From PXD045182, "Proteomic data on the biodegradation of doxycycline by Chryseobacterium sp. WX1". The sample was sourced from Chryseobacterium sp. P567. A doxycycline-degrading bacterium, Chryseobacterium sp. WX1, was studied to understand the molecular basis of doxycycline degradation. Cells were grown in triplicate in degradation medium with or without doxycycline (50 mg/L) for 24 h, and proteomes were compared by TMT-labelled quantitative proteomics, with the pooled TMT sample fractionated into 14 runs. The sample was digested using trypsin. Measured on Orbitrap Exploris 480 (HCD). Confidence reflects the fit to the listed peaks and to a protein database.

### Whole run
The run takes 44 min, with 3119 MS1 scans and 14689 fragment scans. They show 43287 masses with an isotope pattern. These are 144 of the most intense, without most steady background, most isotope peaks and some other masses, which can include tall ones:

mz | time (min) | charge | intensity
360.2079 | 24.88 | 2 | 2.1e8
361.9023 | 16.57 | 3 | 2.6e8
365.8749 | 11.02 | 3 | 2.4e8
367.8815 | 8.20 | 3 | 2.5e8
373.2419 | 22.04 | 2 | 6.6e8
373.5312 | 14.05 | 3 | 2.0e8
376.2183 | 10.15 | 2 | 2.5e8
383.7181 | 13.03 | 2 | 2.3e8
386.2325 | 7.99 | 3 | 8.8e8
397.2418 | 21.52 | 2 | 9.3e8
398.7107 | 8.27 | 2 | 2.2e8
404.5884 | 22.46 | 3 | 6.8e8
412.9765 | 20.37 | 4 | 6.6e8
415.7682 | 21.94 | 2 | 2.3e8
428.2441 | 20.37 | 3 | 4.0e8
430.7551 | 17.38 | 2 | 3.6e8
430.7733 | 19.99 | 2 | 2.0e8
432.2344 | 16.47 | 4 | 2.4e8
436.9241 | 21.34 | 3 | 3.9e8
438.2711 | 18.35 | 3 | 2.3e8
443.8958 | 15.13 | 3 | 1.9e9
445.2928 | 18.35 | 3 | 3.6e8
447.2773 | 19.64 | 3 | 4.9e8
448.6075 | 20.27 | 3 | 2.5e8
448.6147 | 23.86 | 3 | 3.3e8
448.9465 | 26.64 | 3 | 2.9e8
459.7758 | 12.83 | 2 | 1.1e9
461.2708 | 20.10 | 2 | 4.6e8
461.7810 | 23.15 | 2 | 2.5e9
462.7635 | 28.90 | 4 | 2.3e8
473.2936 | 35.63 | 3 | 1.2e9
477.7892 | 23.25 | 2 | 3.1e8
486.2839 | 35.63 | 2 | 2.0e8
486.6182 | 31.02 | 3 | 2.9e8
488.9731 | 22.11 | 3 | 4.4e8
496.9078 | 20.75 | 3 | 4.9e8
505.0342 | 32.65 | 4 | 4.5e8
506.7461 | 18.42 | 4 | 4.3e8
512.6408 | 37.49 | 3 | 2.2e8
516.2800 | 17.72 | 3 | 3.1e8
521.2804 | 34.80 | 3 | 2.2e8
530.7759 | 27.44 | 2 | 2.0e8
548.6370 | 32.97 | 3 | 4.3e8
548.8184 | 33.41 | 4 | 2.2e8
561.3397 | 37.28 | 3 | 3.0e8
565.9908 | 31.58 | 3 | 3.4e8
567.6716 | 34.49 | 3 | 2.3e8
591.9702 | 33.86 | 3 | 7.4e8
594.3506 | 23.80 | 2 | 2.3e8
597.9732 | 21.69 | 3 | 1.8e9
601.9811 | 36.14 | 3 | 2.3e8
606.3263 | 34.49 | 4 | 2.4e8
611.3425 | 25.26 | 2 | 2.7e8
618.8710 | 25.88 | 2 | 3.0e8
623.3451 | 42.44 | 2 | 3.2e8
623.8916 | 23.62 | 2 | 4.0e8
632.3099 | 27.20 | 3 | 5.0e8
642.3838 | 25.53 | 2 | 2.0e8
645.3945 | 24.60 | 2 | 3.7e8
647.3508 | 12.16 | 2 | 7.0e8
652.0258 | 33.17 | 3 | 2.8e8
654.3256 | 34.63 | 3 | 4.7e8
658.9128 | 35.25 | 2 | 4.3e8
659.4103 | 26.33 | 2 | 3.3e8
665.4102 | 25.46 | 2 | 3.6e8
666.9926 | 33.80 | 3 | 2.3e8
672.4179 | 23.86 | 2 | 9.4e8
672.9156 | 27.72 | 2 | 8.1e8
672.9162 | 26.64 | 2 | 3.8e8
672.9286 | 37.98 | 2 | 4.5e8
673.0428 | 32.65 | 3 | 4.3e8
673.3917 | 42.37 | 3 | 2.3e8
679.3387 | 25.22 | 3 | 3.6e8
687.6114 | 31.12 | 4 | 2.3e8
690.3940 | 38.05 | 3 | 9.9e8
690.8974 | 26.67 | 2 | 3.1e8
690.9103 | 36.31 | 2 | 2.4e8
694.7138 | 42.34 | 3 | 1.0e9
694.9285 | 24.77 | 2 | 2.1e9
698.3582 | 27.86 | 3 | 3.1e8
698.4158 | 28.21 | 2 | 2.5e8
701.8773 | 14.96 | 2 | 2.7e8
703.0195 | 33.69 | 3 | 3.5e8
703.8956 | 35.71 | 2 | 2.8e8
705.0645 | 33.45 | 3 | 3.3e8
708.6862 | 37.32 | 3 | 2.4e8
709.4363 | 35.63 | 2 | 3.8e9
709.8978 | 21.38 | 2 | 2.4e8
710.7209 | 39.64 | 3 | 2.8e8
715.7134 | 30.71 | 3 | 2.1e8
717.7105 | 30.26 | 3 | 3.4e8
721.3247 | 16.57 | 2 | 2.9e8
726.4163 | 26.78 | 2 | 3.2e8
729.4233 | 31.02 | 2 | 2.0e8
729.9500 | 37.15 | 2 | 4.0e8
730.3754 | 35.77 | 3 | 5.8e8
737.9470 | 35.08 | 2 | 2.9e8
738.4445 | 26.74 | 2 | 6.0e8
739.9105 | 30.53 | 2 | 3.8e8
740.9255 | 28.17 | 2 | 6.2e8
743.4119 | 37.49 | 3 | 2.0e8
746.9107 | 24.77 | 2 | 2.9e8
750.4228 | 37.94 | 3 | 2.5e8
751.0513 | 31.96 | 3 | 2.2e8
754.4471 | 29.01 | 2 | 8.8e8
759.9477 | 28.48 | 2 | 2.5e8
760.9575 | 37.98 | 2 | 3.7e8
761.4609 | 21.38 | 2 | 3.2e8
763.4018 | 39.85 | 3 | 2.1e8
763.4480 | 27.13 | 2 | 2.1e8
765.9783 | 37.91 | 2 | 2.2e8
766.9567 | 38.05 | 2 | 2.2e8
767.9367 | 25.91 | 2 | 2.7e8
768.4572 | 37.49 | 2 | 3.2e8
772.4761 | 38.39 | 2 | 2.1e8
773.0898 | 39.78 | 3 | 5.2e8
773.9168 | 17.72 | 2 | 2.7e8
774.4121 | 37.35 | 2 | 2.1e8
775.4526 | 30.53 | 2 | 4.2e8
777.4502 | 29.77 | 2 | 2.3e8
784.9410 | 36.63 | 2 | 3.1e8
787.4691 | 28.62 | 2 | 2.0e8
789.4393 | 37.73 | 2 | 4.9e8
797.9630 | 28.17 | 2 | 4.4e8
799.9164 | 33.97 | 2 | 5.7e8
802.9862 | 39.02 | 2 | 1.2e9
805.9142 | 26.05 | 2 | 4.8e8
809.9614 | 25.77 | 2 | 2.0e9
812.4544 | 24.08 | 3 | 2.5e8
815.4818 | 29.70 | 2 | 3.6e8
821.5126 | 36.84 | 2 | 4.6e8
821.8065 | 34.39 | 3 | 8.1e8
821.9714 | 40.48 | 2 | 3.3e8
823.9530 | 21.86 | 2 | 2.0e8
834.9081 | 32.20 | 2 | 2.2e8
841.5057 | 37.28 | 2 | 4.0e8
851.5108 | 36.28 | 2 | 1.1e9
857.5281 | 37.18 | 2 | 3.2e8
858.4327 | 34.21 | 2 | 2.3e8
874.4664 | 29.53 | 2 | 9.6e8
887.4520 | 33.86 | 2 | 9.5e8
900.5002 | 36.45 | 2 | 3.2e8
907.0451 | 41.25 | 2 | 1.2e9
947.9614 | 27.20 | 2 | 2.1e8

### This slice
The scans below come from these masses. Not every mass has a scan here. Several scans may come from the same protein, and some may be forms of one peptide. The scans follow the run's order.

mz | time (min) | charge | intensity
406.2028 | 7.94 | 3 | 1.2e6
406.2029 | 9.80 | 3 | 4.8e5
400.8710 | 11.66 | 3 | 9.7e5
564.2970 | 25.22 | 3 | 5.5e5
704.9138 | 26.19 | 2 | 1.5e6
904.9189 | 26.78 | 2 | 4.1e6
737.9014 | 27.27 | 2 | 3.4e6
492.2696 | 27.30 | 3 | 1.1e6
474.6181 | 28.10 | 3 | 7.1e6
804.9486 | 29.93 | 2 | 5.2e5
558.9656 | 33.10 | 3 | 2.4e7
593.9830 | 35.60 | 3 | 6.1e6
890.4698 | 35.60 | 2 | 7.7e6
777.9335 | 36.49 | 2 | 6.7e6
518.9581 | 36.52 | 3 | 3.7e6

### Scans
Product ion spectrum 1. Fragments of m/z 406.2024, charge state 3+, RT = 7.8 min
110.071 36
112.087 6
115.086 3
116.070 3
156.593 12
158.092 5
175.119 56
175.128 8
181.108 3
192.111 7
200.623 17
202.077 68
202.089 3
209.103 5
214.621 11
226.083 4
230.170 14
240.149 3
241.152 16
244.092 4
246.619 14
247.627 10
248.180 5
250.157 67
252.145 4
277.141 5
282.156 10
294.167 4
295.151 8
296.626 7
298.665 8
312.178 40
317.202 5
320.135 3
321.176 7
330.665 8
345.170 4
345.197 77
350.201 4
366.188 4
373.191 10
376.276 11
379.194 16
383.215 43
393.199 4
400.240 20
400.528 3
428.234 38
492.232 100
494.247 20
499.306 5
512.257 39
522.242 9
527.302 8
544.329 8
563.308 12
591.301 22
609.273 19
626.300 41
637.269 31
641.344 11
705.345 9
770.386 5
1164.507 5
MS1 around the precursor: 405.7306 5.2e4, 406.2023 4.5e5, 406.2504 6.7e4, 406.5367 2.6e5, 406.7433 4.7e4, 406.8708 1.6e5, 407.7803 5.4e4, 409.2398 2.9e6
Leading candidate: (tmt)-DM(ox)VNEAHR (confidence 0.99)
Protein: 1,4-alpha-glucan branching protein (EU348_04245, A0A411DJ89, Chryseobacterium indologenes)
What each peak is:
- 492.23: b2
- 345.20: b1
- 175.12: y1
- 383.22: y3
- 626.30: y5
- 312.18: y2
- 512.26: y4
- 428.23: b2-CH4SO
- 110.07: H immonium
- 591.30: b3
- 494.25: y4-H2O
- 609.27: y5-NH3
- 230.17: tag ion
- 156.59: y2(2+)
- 563.31: a3
- 641.34: b4-CH4SO
- 247.63: y4-H2O(2+)
- 705.35: b4
- 295.15: y2-NH3
- 527.30: b3-CH4SO
- 192.11: y3(2+)
- 112.09: R-NH3 immonium
- 770.39: b5-CH4SO
- 209.10: int AH
- 317.20: a1
- 158.09: y1-NH3
- 244.09: int NE
- 294.17: y2-H2O
- 366.19: y3-NH3
- 226.08: int NE-H2O
- 181.11: int AH-CO
- 400.53: precursor-NH3(3+)

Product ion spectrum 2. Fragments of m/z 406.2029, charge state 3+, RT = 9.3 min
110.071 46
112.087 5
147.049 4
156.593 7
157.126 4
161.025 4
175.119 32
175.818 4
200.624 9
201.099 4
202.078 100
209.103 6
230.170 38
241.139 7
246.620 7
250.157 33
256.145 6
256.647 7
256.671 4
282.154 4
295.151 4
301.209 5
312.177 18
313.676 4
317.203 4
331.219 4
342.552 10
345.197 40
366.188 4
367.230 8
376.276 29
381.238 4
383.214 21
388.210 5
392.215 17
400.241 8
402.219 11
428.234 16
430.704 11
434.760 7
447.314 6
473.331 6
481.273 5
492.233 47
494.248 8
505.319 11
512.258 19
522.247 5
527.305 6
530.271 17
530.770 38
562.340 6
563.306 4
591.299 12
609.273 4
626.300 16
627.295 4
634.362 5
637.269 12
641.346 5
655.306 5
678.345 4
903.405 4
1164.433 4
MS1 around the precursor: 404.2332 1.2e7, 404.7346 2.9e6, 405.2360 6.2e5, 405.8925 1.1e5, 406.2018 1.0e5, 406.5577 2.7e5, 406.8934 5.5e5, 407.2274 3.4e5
The same precursor as scan 1, but 2 min later. Shared peaks include that scan's b2, b3, y1, y2, y2(2+), y3, y4 and y5.
Leading candidate: (tmt)-DM(ox)VNEAHR (confidence 0.99)
Protein: 1,4-alpha-glucan branching protein (EU348_04245, A0A411DJ89, Chryseobacterium indologenes)
What each peak is:
- 492.23: b2
- 110.07: H immonium
- 345.20: b1
- 230.17: tag ion
- 175.12: y1
- 383.21: y3
- 512.26: y4
- 312.18: y2
- 626.30: y5
- 428.23: b2-CH4SO
- 591.30: b3
- 494.25: y4-H2O
- 156.59: y2(2+)
- 527.31: b3-CH4SO
- 641.35: b4-CH4SO
- 112.09: R-NH3 immonium
- 317.20: a1
- 609.27: y5-NH3
- 563.31: a3
- 366.19: y3-NH3
- 295.15: y2-NH3

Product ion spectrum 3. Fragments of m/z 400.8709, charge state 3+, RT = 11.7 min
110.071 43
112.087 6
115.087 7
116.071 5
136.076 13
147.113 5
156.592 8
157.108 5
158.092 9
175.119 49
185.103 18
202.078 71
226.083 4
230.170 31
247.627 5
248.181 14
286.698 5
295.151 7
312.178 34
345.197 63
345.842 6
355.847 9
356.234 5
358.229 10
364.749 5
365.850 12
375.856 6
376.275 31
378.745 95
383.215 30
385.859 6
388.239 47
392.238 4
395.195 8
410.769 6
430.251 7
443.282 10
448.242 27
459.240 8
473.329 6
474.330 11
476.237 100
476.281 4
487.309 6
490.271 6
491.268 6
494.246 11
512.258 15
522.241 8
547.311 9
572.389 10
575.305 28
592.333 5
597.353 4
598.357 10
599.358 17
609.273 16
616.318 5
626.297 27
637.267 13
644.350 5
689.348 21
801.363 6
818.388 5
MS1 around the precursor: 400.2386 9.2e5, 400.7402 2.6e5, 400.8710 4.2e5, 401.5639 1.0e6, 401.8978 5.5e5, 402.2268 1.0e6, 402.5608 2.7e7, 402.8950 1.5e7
Relative to scan 1, the neutral mass is about 15.99 Da lighter. Shared peaks include scan 1's b1, y1, y2, y2(2+), y3, y4 and y5. Shifted by that mass: that scan's b2 to 476.24, b3 to 575.31, b4 to 689.35.
Leading candidate: (tmt)-DMVNEAHR (confidence 0.99)
Protein: 1,4-alpha-glucan branching protein (EU348_04245, A0A411DJ89, Chryseobacterium indologenes)
What each peak is:
- 476.24: b2
- 345.20: b1
- 175.12: y1
- 110.07: H immonium
- 312.18: y2
- 230.17: tag ion
- 383.22: y3
- 575.31: b3
- 626.30: y5
- 448.24: a2
- 689.35: b4
- 609.27: y5-NH3
- 512.26: y4
- 494.25: y4-H2O
- 547.31: a3
- 158.09: y1-NH3
- 395.20: precursor-NH3(3+)
- 156.59: y2(2+)
- 295.15: y2-NH3
- 801.36: b5-NH3
- 112.09: R-NH3 immonium
- 157.11: y1-H2O
- 247.63: y4-H2O(2+)
- 818.39: b5

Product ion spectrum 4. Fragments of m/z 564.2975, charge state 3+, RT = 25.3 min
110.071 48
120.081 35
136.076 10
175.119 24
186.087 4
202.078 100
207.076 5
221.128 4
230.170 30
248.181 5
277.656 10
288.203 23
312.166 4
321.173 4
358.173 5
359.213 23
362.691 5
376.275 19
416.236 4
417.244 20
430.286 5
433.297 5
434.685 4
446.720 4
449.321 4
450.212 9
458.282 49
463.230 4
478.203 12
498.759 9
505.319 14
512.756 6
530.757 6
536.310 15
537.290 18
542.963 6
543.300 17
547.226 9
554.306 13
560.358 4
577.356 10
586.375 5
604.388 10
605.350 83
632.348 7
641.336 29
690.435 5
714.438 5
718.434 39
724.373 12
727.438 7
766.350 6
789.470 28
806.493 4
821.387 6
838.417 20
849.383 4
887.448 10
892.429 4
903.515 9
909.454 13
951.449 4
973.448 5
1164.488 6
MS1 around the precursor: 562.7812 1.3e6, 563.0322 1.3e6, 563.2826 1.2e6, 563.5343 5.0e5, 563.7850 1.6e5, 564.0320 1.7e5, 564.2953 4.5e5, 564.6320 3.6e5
Leading candidate: (tmt)-EVFLANM(ox)SHEIR (confidence 0.99)
Protein: histidine kinase (EU348_21805, A0A411DTF1, Chryseobacterium indologenes)
What each peak is:
- 605.35: b3
- 458.28: b2
- 110.07: H immonium
- 718.43: b4
- 120.08: F immonium
- 230.17: tag ion
- 641.34: y5
- 789.47: b5
- 175.12: y1
- 359.21: b1
- 288.20: y2
- 417.24: y3
- 838.42: y7-CH4SO
- 554.31: y4
- 909.45: y8-CH4SO
- 724.37: y6-CH4SO
- 277.66: y4(2+)
- 577.36: a3
- 903.52: b6
- 542.96: precursor-CH4SO(3+)
- 430.29: a2
- 973.45: y8
- 690.44: a4
- 186.09: int AN
- 312.17: y5-H2O(2+)
- 321.17: y5(2+)

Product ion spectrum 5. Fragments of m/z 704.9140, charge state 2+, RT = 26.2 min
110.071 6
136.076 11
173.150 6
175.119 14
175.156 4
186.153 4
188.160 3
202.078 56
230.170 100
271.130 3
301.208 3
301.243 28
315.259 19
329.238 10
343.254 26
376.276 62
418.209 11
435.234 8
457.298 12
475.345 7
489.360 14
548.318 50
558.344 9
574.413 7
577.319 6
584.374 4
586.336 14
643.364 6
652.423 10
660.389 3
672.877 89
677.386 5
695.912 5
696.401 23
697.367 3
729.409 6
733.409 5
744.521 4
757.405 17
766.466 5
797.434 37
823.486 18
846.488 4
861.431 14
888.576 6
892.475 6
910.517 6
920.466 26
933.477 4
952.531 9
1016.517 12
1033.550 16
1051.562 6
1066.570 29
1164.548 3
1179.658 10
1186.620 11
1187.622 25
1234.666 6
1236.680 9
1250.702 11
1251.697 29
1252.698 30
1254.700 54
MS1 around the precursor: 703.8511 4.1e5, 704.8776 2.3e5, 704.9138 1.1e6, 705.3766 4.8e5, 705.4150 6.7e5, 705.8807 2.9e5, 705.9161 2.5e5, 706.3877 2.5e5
Leading candidate: (tmt)-INEGNYIK(tmt) (confidence 0.99)
Protein: Fructose-1,6-bisphosphatase class 1 (fbp, A0A1Z3W3B3, Chryseobacterium indologenes)
What each peak is:
- 230.17: tag ion
- 376.28: y1
- 1066.57: y7
- 920.47: b6
- 343.25: b1
- 696.40: precursor-NH3(2+)
- 315.26: a1
- 823.49: y5
- 757.41: b5
- 1033.55: b7
- 586.34: b3
- 489.36: y2
- 1016.52: b7-NH3
- 457.30: b2
- 136.08: Y immonium
- 652.42: y3
- 952.53: y6
- 558.34: a3
- 892.48: a6
- 729.41: a5
- 643.36: b4
- 695.91: precursor-H2O(2+)
- 766.47: y4

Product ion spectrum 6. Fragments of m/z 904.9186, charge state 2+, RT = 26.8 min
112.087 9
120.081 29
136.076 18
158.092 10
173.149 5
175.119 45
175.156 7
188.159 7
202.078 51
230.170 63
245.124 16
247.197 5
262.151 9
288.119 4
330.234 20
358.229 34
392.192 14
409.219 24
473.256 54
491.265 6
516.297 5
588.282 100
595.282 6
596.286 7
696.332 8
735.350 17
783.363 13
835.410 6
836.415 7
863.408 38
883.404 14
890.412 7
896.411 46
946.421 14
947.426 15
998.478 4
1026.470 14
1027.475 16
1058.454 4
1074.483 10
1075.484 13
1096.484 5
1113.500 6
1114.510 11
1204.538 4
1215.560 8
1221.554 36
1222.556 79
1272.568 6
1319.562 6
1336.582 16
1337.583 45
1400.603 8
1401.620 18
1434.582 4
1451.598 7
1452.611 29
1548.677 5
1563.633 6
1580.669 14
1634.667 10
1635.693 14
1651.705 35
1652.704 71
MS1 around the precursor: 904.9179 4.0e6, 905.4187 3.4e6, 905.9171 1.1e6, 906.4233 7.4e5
Leading candidate: (tmt)-QDDFQYSTGEFSR (confidence 0.99)
Protein: Fructose-1,6-bisphosphatase class 1 (fbp, A0A1Z3W3B3, Chryseobacterium indologenes)
What each peak is:
- 588.28: b3
- 230.17: tag ion
- 473.26: b2
- 896.41: precursor-NH3(2+)
- 175.12: y1
- 863.41: b5
- 1221.55: y10
- 358.23: b1
- 120.08: F immonium
- 409.22: y3
- 330.23: a1
- 136.08: Y immonium
- 735.35: b4
- 245.12: y2-NH3
- 1027.48: b6 isotope
- 1336.58: y11
- 947.43: y8 isotope
- 1026.47: b6
- 946.42: y8
- 1075.48: y9 isotope
- 783.36: y7
- 1074.48: y9
- 158.09: y1-NH3
- 262.15: y2
- 112.09: R-NH3 immonium
- 696.33: y6
- 1400.60: b10
- 1451.60: y12
- 595.28: y5
- 1319.56: y11-NH3
- 1113.50: b7
- 835.41: a5
- 1096.48: b7-NH3
- 998.48: a6
- 288.12: int TGE
- 1434.58: y12-NH3

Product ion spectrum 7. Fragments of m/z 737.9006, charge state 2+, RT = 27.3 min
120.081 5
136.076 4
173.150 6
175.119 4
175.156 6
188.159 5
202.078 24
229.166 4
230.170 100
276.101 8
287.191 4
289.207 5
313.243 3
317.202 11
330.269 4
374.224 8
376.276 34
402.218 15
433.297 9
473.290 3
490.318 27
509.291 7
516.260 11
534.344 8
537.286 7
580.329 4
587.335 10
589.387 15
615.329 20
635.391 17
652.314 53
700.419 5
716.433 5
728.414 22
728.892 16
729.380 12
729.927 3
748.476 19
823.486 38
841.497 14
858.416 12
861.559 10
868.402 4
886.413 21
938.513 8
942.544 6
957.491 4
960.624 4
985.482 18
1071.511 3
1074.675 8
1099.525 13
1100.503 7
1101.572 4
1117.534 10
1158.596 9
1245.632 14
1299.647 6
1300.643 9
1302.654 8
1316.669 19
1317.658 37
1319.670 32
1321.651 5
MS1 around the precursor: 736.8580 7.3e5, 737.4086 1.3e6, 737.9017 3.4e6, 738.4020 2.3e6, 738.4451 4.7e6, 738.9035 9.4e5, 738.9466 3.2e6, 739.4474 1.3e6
Leading candidate: (tmt)-SGYN(deam)SFVNK(tmt) (confidence 0.99)
Protein: LemA family protein (EU348_13980, A0A411DPE2, Chryseobacterium indologenes)
What each peak is:
- 230.17: tag ion
- 652.31: b4
- 823.49: y5
- 376.28: y1
- 490.32: y2
- 886.41: b6
- 985.48: b7
- 728.89: precursor-H2O(2+)
- 589.39: y3
- 1099.53: b8
- 729.38: precursor-NH3(2+)
- 858.42: a6
- 317.20: b1
- 1158.60: y8
- 938.51: y6
- 374.22: b2
- 537.29: b3
- 509.29: a3
- 120.08: F immonium
- 289.21: a1
- 957.49: a7
- 136.08: Y immonium
- 1101.57: y7
- 868.40: b6-H2O
- 473.29: y2-NH3

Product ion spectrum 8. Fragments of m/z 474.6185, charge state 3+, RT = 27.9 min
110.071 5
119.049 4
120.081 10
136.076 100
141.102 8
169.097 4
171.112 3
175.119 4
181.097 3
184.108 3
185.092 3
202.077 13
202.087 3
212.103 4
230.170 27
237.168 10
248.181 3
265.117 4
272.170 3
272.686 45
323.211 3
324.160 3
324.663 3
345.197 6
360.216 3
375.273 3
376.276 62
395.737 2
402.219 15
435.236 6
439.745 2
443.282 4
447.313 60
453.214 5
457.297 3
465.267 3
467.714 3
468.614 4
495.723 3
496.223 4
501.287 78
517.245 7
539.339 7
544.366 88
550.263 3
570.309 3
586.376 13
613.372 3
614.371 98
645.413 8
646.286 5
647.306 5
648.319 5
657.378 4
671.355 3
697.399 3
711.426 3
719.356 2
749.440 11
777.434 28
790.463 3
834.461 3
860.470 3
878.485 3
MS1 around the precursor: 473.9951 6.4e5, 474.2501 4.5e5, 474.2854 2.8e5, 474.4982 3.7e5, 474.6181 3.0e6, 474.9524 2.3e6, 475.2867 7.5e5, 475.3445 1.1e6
Leading candidate: (tmt)-DGVLYTPAK(tmt) (confidence 0.99)
Protein: Branched-chain-amino-acid aminotransferase (ilvE, A0A411DQG6, Chryseobacterium indologenes)
What each peak is:
- 136.08: Y immonium
- 614.37: b4
- 544.37: y3
- 501.29: b3
- 376.28: y1
- 447.31: y2
- 272.69: y3(2+)
- 777.43: b5
- 230.17: tag ion
- 402.22: b2
- 586.38: a4
- 749.44: a5
- 141.10: int PA-CO
- 645.41: y4
- 345.20: b1
- 169.10: int PA
- 468.61: precursor-H2O(3+)
- 265.12: int YT
- 711.43: precursor(2+)
- 790.46: y5-H2O
- 323.21: y4(2+)
- 860.47: b6-H2O
- 878.49: b6
- 395.74: y5-H2O(2+)

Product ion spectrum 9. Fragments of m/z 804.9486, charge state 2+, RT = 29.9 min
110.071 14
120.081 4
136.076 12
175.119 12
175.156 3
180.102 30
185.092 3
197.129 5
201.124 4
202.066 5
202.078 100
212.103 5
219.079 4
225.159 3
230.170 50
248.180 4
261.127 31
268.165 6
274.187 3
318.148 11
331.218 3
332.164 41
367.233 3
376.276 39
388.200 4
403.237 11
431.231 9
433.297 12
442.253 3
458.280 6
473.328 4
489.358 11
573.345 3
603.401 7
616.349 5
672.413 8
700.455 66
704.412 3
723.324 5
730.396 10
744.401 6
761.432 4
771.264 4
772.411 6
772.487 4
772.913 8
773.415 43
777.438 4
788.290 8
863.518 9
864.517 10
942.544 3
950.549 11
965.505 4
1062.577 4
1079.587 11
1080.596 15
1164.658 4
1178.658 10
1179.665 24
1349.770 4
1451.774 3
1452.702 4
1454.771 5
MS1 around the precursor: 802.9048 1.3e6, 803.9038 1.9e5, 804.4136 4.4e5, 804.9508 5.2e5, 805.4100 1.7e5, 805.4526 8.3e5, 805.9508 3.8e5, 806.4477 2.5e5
Leading candidate: LM(ox)AVVESYPNLK(tmt) (confidence 0.99)
Protein: LemA family protein (EU348_13980, A0A411DPE2, Chryseobacterium indologenes)
What each peak is:
- 700.46: y4
- 230.17: tag ion
- 332.16: b3
- 376.28: y1
- 261.13: b2
- 136.08: Y immonium
- 950.55: y6
- 403.24: a4
- 489.36: y2
- 318.15: int M(ox)AV
- 1079.59: y7
- 1178.66: y8
- 431.23: b4
- 863.52: y5
- 603.40: y3
- 268.17: b3-CH4SO
- 197.13: b2-CH4SO
- 367.23: b4-CH4SO

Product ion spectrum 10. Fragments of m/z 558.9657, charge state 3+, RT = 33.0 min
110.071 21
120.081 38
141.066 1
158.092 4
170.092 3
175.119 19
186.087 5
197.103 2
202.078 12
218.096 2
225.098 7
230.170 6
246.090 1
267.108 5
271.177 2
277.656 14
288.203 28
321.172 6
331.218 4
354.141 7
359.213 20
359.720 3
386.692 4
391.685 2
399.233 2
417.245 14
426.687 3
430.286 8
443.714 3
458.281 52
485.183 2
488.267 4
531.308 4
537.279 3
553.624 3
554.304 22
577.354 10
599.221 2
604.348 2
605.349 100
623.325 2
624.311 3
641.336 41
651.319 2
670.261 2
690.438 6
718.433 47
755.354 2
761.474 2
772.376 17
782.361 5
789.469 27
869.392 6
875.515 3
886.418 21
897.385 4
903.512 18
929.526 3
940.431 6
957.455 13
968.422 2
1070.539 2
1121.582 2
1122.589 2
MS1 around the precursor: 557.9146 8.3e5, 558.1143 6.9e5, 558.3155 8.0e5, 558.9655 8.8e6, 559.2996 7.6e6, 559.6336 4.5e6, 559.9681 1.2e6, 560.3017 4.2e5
Relative to scan 4, this peptide measures about 16.00 Da lighter. Recurring here: scan 4's b6, y1, y2, y3, y4, y4(2+), y5 and y5(2+). Moved by the same mass: scan 4's y8 to 957.46.
Leading candidate: (tmt)-EVFLANMSHEIR (confidence 0.99)
Protein: histidine kinase (EU348_21805, A0A411DTF1, Chryseobacterium indologenes)
What each peak is:
- 605.35: b3
- 458.28: b2
- 718.43: b4
- 641.34: y5
- 120.08: F immonium
- 288.20: y2
- 789.47: b5
- 554.30: y4
- 110.07: H immonium
- 886.42: y7
- 359.21: b1
- 175.12: y1
- 903.51: b6
- 772.38: y6
- 277.66: y4(2+)
- 417.25: y3
- 957.46: y8
- 577.35: a3
- 430.29: a2
- 225.10: int SH
- 354.14: int SHE
- 321.17: y5(2+)
- 230.17: tag ion
- 690.44: a4
- 940.43: y8-NH3
- 869.39: y7-NH3
- 186.09: int AN
- 267.11: int HE
- 158.09: y1-NH3
- 386.69: y6(2+)
- 331.22: a1
- 537.28: y4-NH3
- 624.31: y5-NH3
- 875.52: a6
- 443.71: y7(2+)
- 623.33: y5-H2O
- 399.23: y3-H2O
- 1070.54: y9
- 271.18: y2-NH3
- 485.18: int MSHE
- 755.35: y6-NH3
- 761.47: a5
- 218.10: int NM-CO
- 1122.59: b8 isotope
- 197.10: int SH-CO
- 1121.58: b8
- 246.09: int NM

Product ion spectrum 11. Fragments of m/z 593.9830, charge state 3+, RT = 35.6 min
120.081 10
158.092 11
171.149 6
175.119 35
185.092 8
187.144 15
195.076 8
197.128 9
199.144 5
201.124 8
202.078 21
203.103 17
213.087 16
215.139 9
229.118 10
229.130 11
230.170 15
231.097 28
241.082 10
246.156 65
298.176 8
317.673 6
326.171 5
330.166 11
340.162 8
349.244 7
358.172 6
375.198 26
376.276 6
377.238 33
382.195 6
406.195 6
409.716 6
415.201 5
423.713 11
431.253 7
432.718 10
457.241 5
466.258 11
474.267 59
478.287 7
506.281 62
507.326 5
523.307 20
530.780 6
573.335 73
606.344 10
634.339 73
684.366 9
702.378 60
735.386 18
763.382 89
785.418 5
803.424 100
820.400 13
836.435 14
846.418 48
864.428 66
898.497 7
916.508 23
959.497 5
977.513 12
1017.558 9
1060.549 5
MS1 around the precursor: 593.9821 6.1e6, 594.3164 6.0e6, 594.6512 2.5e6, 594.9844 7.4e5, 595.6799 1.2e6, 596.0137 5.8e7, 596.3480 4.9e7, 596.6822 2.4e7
Leading candidate: (tmt)-FEQETLTQ(deam)VVEAR (confidence 0.99)
Protein: LemA family protein (EU348_13980, A0A411DPE2, Chryseobacterium indologenes)
What each peak is:
- 803.42: y7
- 763.38: b4
- 573.34: y5
- 634.34: b3
- 864.43: b5
- 246.16: y2
- 506.28: b2
- 702.38: y6
- 474.27: y4
- 846.42: b5-H2O
- 175.12: y1
- 377.24: b1
- 231.10: int ET
- 375.20: y3
- 916.51: y8
- 735.39: a4
- 203.10: int ET-CO
- 213.09: int ET-H2O
- 230.17: tag ion
- 187.14: int TL-CO
- 836.44: a5
- 977.51: b6
- 330.17: int TQ(deam)V
- 158.09: y1-NH3
- 229.13: y2-NH3
- 120.08: F immonium
- 606.34: a3
- 229.12: int Q(deam)V
- 197.13: int TL-H2O
- 1017.56: y9
- 215.14: int TL
- 684.37: y6-H2O
- 201.12: int Q(deam)V-CO
- 478.29: a2
- 898.50: y8-H2O
- 349.24: a1
- 358.17: y3-NH3
- 171.15: int VV-CO
- 1060.55: b7-H2O
- 785.42: y7-H2O
- 457.24: y4-NH3
- 959.50: b6-H2O
- 199.14: int VV

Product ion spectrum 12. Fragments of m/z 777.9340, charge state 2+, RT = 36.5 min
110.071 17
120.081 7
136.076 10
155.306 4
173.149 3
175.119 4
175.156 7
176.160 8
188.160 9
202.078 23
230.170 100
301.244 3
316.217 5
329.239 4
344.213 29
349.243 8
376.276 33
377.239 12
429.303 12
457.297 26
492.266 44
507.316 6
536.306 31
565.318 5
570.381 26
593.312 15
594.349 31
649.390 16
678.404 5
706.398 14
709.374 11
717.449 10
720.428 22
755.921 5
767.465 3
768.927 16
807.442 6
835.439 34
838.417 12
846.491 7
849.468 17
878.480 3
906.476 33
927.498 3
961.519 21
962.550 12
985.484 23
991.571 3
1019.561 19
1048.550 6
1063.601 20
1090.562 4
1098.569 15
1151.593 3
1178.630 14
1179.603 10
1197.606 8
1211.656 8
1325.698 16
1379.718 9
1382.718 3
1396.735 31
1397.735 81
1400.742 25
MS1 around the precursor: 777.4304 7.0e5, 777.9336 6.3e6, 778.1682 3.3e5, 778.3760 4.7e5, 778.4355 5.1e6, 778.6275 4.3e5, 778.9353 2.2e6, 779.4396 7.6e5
Leading candidate: (tmt)-FDTLEAIC(cam)K(tmt) (confidence 0.99)
Protein: Cro/Cl family transcriptional regulator (AOB46_03700, A0A0N0ZZ33, Chryseobacterium indologenes)
What each peak is:
- 230.17: tag ion
- 492.27: b2
- 835.44: b5
- 906.48: b6
- 376.28: y1
- 536.31: y2
- 720.43: y4
- 1063.60: y7
- 1019.56: b7
- 849.47: y5
- 768.93: precursor-H2O(2+)
- 649.39: y3
- 593.31: b3
- 1178.63: y8
- 706.40: b4
- 377.24: b1
- 962.55: y6
- 349.24: a1
- 120.08: F immonium
- 807.44: a5
- 678.40: a4
- 565.32: a3
- 878.48: a6
- 991.57: a7

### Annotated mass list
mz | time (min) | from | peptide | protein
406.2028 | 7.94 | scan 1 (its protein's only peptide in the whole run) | (tmt)-DM(ox)VNEAHR | 1,4-alpha-glucan branching protein (A0A411DJ89) (rests on one peptide)
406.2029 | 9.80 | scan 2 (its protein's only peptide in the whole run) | (tmt)-DM(ox)VNEAHR | 1,4-alpha-glucan branching protein (A0A411DJ89) (rests on one peptide)
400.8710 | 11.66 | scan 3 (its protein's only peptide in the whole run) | (tmt)-DMVNEAHR | 1,4-alpha-glucan branching protein (A0A411DJ89) (rests on one peptide)
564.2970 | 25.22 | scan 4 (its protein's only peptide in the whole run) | (tmt)-EVFLANM(ox)SHEIR | histidine kinase (A0A411DTF1) (rests on one peptide)
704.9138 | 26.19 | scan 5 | (tmt)-INEGNYIK(tmt) | fbp
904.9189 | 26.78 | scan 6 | (tmt)-QDDFQYSTGEFSR | fbp
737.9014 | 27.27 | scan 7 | (tmt)-SGYN(deam)SFVNK(tmt) | LemA family protein (A0A411DPE2)
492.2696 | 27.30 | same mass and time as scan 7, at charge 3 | (tmt)-SGYN(deam)SFVNK(tmt) | LemA family protein (A0A411DPE2)
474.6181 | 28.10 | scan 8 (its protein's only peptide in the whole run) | (tmt)-DGVLYTPAK(tmt) | ilvE (rests on one peptide)
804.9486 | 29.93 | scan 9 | LM(ox)AVVESYPNLK(tmt) | LemA family protein (A0A411DPE2)
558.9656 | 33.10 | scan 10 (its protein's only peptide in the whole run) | (tmt)-EVFLANMSHEIR | histidine kinase (A0A411DTF1) (rests on one peptide)
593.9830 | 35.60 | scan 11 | (tmt)-FEQETLTQ(deam)VVEAR | LemA family protein (A0A411DPE2)
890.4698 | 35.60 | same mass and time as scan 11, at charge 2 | (tmt)-FEQETLTQ(deam)VVEAR | LemA family protein (A0A411DPE2)
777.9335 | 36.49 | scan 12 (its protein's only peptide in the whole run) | (tmt)-FDTLEAIC(cam)K(tmt) | Cro/Cl family transcriptional regulator (A0A0N0ZZ33) (rests on one peptide)
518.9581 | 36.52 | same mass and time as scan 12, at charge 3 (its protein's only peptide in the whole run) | (tmt)-FDTLEAIC(cam)K(tmt) | Cro/Cl family transcriptional regulator (A0A0N0ZZ33) (rests on one peptide)

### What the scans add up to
- Scans 5 and 6: 2 peptides of Fructose-1,6-bisphosphatase class 1 (fbp, A0A1Z3W3B3, Chryseobacterium indologenes). These scans cover residues 17-29 and 213-220 of its 338 residues.
- Scans 7, 9 and 11: 3 peptides of LemA family protein (EU348_13980, A0A411DPE2, Chryseobacterium indologenes). These scans cover residues 29-37, 72-84 and 119-130 of its 201 residues.